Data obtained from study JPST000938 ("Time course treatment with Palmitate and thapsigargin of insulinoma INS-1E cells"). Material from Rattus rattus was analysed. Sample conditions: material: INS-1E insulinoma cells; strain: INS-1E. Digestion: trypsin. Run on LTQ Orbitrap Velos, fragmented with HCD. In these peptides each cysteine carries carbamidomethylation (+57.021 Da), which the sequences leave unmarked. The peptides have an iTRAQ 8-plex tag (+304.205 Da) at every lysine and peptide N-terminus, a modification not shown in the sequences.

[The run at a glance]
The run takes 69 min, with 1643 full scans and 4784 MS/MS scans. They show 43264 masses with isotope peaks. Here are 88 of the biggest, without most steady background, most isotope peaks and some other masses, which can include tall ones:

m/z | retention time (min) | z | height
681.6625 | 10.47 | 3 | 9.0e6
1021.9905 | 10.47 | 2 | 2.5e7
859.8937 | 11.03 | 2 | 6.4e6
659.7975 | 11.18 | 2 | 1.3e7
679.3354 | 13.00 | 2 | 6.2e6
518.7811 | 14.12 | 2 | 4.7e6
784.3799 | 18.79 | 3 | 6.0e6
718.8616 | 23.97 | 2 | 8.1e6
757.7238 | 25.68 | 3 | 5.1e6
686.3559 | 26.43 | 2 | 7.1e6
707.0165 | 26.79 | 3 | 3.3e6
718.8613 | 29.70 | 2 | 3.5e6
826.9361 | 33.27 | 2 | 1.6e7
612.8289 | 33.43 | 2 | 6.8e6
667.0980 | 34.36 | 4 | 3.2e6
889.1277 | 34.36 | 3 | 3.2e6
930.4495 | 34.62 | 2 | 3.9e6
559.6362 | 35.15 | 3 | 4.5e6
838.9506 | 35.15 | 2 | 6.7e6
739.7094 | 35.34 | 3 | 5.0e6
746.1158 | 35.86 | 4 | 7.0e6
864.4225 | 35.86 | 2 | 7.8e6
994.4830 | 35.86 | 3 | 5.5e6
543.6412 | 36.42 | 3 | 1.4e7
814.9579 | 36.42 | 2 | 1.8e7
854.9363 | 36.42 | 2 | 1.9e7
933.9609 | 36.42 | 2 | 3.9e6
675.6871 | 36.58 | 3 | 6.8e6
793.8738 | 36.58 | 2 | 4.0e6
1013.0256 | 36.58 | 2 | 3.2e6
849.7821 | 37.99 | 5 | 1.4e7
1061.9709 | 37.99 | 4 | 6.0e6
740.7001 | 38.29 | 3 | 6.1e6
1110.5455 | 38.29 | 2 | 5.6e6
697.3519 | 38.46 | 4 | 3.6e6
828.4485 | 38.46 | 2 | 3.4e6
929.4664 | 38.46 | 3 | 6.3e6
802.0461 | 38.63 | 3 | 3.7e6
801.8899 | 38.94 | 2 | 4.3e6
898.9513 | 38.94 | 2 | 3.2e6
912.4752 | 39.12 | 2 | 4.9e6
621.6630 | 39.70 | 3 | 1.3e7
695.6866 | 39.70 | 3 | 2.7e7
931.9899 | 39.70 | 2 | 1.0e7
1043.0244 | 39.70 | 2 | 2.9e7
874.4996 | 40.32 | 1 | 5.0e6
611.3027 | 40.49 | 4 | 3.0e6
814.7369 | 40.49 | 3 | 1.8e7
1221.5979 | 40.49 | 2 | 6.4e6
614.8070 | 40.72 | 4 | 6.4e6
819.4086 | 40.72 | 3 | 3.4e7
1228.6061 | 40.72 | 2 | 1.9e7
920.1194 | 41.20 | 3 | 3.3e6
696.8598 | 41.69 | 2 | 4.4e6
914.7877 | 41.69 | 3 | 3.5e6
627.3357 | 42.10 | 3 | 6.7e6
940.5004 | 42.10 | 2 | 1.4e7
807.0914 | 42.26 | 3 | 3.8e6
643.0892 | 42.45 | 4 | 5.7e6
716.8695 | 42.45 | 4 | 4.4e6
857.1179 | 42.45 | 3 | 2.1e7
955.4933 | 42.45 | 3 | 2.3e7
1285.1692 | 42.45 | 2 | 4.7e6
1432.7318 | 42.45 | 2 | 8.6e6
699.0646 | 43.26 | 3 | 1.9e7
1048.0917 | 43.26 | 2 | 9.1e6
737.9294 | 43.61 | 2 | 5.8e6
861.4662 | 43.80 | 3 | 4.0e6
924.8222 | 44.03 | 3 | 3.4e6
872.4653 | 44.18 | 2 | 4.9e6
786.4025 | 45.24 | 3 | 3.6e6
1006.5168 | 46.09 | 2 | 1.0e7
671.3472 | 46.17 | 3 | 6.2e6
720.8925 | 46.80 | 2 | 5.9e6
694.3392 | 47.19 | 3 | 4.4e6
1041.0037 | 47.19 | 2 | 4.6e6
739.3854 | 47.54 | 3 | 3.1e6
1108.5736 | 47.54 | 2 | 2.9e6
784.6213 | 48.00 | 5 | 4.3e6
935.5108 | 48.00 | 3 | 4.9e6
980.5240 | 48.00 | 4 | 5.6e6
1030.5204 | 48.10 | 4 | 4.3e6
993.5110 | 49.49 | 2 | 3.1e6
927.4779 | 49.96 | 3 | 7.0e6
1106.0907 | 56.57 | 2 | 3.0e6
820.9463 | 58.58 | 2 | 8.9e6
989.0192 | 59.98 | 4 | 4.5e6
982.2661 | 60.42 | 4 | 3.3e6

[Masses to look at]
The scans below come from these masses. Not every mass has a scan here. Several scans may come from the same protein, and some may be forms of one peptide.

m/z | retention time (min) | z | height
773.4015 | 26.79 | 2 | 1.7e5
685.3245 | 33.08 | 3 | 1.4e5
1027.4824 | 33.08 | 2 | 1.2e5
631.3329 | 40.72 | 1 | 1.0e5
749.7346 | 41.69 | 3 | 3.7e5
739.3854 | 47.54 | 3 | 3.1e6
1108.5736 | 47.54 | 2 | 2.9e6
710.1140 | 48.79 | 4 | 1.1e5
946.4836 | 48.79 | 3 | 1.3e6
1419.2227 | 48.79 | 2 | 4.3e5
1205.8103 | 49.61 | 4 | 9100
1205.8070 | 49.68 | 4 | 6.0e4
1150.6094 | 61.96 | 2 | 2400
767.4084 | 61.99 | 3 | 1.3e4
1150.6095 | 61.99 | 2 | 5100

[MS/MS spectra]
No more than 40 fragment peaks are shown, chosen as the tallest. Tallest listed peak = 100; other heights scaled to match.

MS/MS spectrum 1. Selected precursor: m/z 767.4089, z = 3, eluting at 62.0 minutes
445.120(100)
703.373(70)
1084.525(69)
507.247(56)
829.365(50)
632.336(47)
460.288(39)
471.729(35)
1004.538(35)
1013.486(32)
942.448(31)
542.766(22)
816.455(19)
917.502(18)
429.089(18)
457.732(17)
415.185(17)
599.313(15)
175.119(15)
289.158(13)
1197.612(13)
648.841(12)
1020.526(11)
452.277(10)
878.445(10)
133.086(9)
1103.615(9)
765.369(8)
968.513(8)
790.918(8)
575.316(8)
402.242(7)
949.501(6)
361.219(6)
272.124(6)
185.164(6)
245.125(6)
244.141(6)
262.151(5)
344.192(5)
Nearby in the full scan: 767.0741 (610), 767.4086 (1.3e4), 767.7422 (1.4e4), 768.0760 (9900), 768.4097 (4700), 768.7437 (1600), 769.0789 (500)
Candidate sequences:
1. FM(+15.99)DDIAALVSTIAGDVVSR, 0.99
Interpreted peaks: y7 at 703.373, b7 at 1084.525, b4 at 829.365, y6 at 632.336, y4 at 460.288, y10 at 1004.538, b6 at 1013.486, b5 at 942.448, y8 at 816.455, y9 at 917.502, internal-DDIA at 415.185, b2 at 599.313, y1 at 175.119, b8 at 1197.612, b7-CH4SO at 1020.526, b1 at 452.277, b5-CH4SO at 878.445, y11 at 1103.615, b4-CH4SO at 765.369, y5 at 575.316, b6-CH4SO at 949.501, y3 at 361.219, internal-GDV at 272.124, y2-NH3 at 245.125, y2-H2O at 244.141, y2 at 262.151, y3-NH3 at 344.192

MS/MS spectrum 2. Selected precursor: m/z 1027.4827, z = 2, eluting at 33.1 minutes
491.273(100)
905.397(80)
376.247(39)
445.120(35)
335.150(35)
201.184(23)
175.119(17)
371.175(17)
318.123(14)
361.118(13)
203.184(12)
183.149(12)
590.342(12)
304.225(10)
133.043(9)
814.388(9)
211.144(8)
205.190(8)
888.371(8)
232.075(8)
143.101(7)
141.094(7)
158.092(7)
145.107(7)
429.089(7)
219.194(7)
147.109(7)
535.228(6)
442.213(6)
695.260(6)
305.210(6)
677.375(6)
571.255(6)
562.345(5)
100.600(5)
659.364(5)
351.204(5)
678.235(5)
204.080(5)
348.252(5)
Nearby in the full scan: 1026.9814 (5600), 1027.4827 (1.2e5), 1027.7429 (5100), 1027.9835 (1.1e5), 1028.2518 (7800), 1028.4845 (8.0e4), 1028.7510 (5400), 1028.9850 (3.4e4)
Candidate sequences:
1. ADVSQQTDPLCAECR, 0.99
Interpreted peaks: b2 at 491.273, y7 at 905.397, b1 at 376.247, y2 at 335.150, y1 at 175.119, internal-PLC at 371.175, y2-NH3 at 318.123, internal-CAE at 361.118, internal-PL-CO at 183.149, b3 at 590.342, immonium C(cam) at 133.043, internal-PL at 211.144, y7-NH3 at 888.371, internal-CA at 232.075, y1-NH3 at 158.092, y4 at 535.228, internal-PLCA at 442.213, y5 at 695.260, cleaved tag at 305.210, b4 at 677.375, internal-PLCAE at 571.255, a3 at 562.345, b4-H2O at 659.364, y5-NH3 at 678.235, internal-CA-CO at 204.080, a1 at 348.252

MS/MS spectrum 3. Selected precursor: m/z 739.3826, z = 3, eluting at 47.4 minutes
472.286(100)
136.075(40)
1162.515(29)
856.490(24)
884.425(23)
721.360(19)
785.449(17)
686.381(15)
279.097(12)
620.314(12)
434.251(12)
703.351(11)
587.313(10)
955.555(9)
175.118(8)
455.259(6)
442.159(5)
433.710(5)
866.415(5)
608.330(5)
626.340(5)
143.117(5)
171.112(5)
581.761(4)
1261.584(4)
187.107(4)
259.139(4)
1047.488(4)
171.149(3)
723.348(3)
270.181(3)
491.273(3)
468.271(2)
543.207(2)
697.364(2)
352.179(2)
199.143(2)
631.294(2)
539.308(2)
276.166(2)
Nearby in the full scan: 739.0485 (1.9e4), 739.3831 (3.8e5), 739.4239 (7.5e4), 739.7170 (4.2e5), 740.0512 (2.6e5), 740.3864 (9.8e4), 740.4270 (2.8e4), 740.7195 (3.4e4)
Candidate sequences:
1. EGETYYDVVAVVDPVTR, 0.99
Interpreted peaks: y4 at 472.286, immonium Y at 136.075, b7 at 1162.515, y8 at 856.490, b5 at 884.425, b4 at 721.360, y7 at 785.449, y6 at 686.381, internal-YD at 279.097, b3 at 620.314, b1 at 434.251, b4-H2O at 703.351, y5 at 587.313, y9 at 955.555, y1 at 175.118, y4-NH3 at 455.259, internal-YYD at 442.159, b5-H2O at 866.415, internal-VA-CO at 143.117, internal-VA at 171.112, b8 at 1261.584, y2-NH3 at 259.139, b6 at 1047.488, internal-VV-CO at 171.149, internal-VVA at 270.181, b2 at 491.273, internal-TYYD at 543.207, internal-VV at 199.143, y2 at 276.166

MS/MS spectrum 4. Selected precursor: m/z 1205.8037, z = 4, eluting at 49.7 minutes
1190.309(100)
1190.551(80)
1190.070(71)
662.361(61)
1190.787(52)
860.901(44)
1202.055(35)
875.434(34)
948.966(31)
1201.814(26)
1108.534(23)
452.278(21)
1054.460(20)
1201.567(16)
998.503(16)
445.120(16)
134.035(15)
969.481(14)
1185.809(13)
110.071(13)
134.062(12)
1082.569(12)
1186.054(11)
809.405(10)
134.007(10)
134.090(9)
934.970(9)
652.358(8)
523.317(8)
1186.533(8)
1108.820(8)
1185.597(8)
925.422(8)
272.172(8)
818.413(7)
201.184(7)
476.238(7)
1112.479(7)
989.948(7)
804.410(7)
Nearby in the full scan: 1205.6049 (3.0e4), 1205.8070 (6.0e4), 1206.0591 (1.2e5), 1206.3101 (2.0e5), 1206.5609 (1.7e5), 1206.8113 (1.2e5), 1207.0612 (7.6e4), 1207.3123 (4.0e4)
Candidate sequences:
1. FAESTEISELSHNFVM(+15.99)VNLEDEEEPRDEDFSPDGGYIPR, 0.90
Interpreted peaks: y6 at 662.361, y15²⁺ at 860.901, precursor-NH3⁴⁺+2i at 1202.055, b13²⁺ at 875.434, b14²⁺ at 948.966, precursor-NH3⁴⁺+i at 1201.814, y10 at 1108.534, b1 at 452.278, y18²⁺ at 1054.460, precursor-NH3⁴⁺ at 1201.567, b15²⁺ at 998.503, b6 at 969.481, immonium H at 110.071, b7 at 1082.569, b12-H2O²⁺ at 809.405, b3 at 652.358, b2 at 523.317, y16²⁺ at 925.422, y2 at 272.172, b12²⁺ at 818.413, y17²⁺ at 989.948

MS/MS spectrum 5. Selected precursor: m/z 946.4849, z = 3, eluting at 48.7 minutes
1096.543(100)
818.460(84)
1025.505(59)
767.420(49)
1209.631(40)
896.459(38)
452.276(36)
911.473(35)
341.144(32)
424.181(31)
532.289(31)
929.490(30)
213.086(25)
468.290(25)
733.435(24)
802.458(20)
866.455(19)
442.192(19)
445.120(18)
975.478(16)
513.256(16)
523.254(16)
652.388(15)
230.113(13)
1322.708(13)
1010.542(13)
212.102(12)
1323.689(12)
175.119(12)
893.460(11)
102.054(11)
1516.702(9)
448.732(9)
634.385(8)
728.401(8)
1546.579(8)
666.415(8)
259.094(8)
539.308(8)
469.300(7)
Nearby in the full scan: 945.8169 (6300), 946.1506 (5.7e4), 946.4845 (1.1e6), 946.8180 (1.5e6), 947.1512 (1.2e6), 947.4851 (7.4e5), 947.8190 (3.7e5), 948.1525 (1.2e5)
Candidate sequences:
1. FSLDEEAILPDQTVCSPVPM(+15.99)LR, 0.99
Interpreted peaks: b7 at 1096.543, b6 at 1025.505, b4 at 767.420, b8 at 1209.631, b5 at 896.459, b1 at 452.276, y8-CH4SO at 911.473, internal-PDQ at 341.144, y4 at 532.289, internal-PD at 213.086, y4-CH4SO at 468.290, internal-PDQT at 442.192, y8 at 975.478, b3 at 652.388, internal-QT at 230.113, b9 at 1322.708, y9-CH4SO at 1010.542, internal-QT-H2O at 212.102, y1 at 175.119, immonium E at 102.054, b3-H2O at 634.385, y6 at 728.401, internal-EE at 259.094, b2 at 539.308, y4-CH4SO+i at 469.300

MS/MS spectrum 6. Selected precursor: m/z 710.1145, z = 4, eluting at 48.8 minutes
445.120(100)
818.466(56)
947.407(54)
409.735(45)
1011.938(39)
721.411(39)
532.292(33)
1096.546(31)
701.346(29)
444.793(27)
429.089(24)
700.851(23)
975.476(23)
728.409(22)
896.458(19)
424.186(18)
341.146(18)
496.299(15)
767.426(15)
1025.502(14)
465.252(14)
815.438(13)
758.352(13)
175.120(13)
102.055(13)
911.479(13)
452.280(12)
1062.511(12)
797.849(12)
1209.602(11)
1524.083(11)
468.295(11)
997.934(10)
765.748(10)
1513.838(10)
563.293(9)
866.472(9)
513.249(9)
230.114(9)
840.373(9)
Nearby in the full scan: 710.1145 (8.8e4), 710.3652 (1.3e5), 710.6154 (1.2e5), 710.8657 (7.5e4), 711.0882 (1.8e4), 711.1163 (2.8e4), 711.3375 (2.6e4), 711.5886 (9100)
Same neutral mass as scan 5, in a different charge state and at about the same time. Shared peaks include that scan's b4, b5, b6, b7, y1, y4, y6 and y8.
Candidate sequences:
1. FSLDEEAILPDQTVCSPVPM(+15.99)LR, 0.99
Interpreted peaks: y4 at 532.292, b7 at 1096.546, y12-NH3²⁺ at 701.346, y12-H2O²⁺ at 700.851, y8 at 975.476, y6 at 728.409, b5 at 896.458, internal-PDQ at 341.146, b4 at 767.426, b6 at 1025.502, y7 at 815.438, y13²⁺ at 758.352, y1 at 175.120, immonium E at 102.055, y8-CH4SO at 911.479, b1 at 452.280, b8 at 1209.602, y4-CH4SO at 468.295

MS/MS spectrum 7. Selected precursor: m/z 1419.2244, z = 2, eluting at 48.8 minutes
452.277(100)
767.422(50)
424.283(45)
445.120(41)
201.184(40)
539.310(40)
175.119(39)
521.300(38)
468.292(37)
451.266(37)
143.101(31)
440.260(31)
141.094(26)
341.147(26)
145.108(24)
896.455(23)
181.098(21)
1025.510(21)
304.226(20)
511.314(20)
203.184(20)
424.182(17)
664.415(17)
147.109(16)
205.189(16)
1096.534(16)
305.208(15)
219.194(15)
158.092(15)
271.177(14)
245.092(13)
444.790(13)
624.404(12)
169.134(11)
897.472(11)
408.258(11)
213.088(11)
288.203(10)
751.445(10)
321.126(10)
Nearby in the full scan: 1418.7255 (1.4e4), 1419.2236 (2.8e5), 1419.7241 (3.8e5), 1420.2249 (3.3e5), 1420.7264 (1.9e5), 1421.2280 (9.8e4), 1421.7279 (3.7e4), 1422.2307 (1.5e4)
The same neutral mass as scan 5, in a different charge state and at about the same time. Recurring here: scan 5's b1, b2, b4, b5, b6, b7 and y1.
Candidate sequences:
1. FSLDEEAILPDQTVCSPVPM(+15.99)LR, 0.90
Interpreted peaks: b1 at 452.277, b4 at 767.422, a1 at 424.283, b2 at 539.310, y1 at 175.119, b2-H2O at 521.300, y4-CH4SO at 468.292, internal-PDQ at 341.147, b5 at 896.455, b6 at 1025.510, a2 at 511.314, y6-CH4SO at 664.415, b7 at 1096.534, cleaved tag at 305.208, y1-NH3 at 158.092, y2-NH3 at 271.177, internal-PM(+15.99) at 245.092, a3 at 624.404, b5+i at 897.472, internal-PD at 213.088, y2 at 288.203, y7-CH4SO at 751.445

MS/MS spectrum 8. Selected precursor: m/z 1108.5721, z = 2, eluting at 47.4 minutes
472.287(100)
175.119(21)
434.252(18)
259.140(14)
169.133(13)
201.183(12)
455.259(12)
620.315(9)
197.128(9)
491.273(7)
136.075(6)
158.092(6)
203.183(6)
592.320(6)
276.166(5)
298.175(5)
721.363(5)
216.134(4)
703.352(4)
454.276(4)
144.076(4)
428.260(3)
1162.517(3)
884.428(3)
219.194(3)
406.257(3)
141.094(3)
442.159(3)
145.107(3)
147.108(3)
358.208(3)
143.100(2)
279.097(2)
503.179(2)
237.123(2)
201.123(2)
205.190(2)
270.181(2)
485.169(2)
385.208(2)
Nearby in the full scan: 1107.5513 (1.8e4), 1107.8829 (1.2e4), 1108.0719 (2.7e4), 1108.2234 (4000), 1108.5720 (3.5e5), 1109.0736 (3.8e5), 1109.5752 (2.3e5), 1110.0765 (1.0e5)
Same neutral mass as scan 3, at another charge and at about the same time. The peaks in common include that scan's b2, b3, b4, b5, b7, y1, y2 and y4.
Candidate sequences:
1. EGETYYDVVAVVDPVTR, 0.99
Interpreted peaks: y4 at 472.287, y1 at 175.119, b1 at 434.252, y2-NH3 at 259.140, internal-PV-CO at 169.133, y4-NH3 at 455.259, b3 at 620.315, internal-PV at 197.128, b2 at 491.273, immonium Y at 136.075, y1-NH3 at 158.092, a3 at 592.320, y2 at 276.166, internal-PVT at 298.175, b4 at 721.363, b4-H2O at 703.352, y4-H2O at 454.276, b7 at 1162.517, b5 at 884.428, a1 at 406.257, internal-YYD at 442.159, y3-NH3 at 358.208, internal-YD at 279.097, internal-VT at 201.123, internal-VVA at 270.181, internal-DVVA at 385.208

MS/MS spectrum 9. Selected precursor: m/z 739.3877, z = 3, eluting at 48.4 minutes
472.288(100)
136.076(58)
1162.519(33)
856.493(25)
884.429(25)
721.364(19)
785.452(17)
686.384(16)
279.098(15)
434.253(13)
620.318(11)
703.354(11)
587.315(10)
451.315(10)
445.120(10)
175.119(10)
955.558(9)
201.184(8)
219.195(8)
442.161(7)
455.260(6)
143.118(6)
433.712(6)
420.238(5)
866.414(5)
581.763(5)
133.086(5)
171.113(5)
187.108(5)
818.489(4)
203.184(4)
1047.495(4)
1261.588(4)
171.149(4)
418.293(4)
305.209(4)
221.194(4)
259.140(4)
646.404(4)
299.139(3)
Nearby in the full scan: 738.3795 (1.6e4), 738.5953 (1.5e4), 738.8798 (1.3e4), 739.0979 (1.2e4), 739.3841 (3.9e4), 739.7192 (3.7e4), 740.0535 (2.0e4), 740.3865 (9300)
The same neutral mass as scan 8, in a different charge state. Shared peaks include that scan's b1, b3, b4, b5, b7, y1 and y4.
Candidate sequences:
1. EGETYYDVVAVVDPVTR, 0.99
Interpreted peaks: y4 at 472.288, immonium Y at 136.076, b7 at 1162.519, y8 at 856.493, b5 at 884.429, b4 at 721.364, y7 at 785.452, y6 at 686.384, internal-YD at 279.098, b1 at 434.253, b3 at 620.318, b4-H2O at 703.354, y5 at 587.315, y1 at 175.119, y9 at 955.558, internal-YYD at 442.161, y4-NH3 at 455.260, internal-VA-CO at 143.118, y8-NH3²⁺ at 420.238, b5-H2O at 866.414, internal-VA at 171.113, b6 at 1047.495, b8 at 1261.588, cleaved tag at 305.209, y2-NH3 at 259.140

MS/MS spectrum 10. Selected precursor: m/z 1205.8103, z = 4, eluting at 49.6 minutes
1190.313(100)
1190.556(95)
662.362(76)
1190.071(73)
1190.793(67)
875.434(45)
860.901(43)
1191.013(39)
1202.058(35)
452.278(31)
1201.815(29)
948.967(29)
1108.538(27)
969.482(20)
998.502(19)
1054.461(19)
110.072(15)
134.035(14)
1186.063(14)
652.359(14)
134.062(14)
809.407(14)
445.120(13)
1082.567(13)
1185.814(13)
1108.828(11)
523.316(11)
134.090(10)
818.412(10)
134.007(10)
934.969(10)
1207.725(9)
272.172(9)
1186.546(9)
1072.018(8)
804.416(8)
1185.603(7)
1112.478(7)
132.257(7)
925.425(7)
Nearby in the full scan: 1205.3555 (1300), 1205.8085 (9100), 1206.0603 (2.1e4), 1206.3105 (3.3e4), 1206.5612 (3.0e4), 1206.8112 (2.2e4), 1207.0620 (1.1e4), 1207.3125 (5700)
Same precursor as scan 4 and at about the same time. The peaks in common include that scan's b14²⁺, b15²⁺, y2, y6, y10, y15²⁺, y16²⁺ and y18²⁺.
Candidate sequences:
1. FAESTEISELSHNFVM(+15.99)VNLEDEEEPRDEDFSPDGGYIPR, 0.90
Interpreted peaks: y6 at 662.362, b13²⁺ at 875.434, y15²⁺ at 860.901, b1 at 452.278, b14²⁺ at 948.967, y10 at 1108.538, b6 at 969.482, b15²⁺ at 998.502, y18²⁺ at 1054.461, immonium H at 110.072, b3 at 652.359, b12-H2O²⁺ at 809.407, b7 at 1082.567, b2 at 523.316, b12²⁺ at 818.412, y2 at 272.172, b16²⁺ at 1072.018, y16²⁺ at 925.425

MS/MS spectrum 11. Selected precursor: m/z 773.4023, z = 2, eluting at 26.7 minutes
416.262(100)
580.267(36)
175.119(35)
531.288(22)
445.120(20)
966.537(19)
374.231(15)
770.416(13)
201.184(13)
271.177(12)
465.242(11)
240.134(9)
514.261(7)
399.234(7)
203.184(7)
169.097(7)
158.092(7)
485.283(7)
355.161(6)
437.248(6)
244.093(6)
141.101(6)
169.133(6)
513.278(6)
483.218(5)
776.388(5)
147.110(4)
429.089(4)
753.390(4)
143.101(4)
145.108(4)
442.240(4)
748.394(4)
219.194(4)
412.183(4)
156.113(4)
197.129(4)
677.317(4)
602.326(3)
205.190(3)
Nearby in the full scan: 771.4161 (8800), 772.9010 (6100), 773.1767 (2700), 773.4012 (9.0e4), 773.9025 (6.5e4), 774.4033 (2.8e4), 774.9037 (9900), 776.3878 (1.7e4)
Candidate sequences: not identified

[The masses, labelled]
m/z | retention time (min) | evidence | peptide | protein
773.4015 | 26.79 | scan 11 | not assigned | -
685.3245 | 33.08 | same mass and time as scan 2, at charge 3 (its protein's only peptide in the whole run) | ADVSQQTDPLCAECR | Rpusd2 (rests on one peptide)
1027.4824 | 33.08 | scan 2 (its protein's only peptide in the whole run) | ADVSQQTDPLCAECR | Rpusd2 (rests on one peptide)
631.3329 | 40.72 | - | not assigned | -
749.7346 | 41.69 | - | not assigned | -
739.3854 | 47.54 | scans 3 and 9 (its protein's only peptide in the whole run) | EGETYYDVVAVVDPVTR | Uggt1 (rests on one peptide)
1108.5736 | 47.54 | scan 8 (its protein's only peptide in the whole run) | EGETYYDVVAVVDPVTR | Uggt1 (rests on one peptide)
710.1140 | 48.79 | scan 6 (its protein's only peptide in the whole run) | FSLDEEAILPDQTVCSPVPM(+15.99)LR | Xrn2 (rests on one peptide)
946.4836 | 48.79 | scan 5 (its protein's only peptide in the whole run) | FSLDEEAILPDQTVCSPVPM(+15.99)LR | Xrn2 (rests on one peptide)
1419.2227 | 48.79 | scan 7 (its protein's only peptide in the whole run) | FSLDEEAILPDQTVCSPVPM(+15.99)LR | Xrn2 (rests on one peptide)
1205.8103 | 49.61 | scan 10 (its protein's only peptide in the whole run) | FAESTEISELSHNFVM(+15.99)VNLEDEEEPRDEDFSPDGGYIPR | Txndc12 (rests on one peptide)
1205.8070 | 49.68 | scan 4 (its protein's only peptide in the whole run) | FAESTEISELSHNFVM(+15.99)VNLEDEEEPRDEDFSPDGGYIPR | Txndc12 (rests on one peptide)
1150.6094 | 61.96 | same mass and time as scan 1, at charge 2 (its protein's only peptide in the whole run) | FM(+15.99)DDIAALVSTIAGDVVSR | Dock7 (rests on one peptide)
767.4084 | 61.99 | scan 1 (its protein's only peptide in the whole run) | FM(+15.99)DDIAALVSTIAGDVVSR | Dock7 (rests on one peptide)
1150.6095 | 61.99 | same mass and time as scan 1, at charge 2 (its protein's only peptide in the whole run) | FM(+15.99)DDIAALVSTIAGDVVSR | Dock7 (rests on one peptide)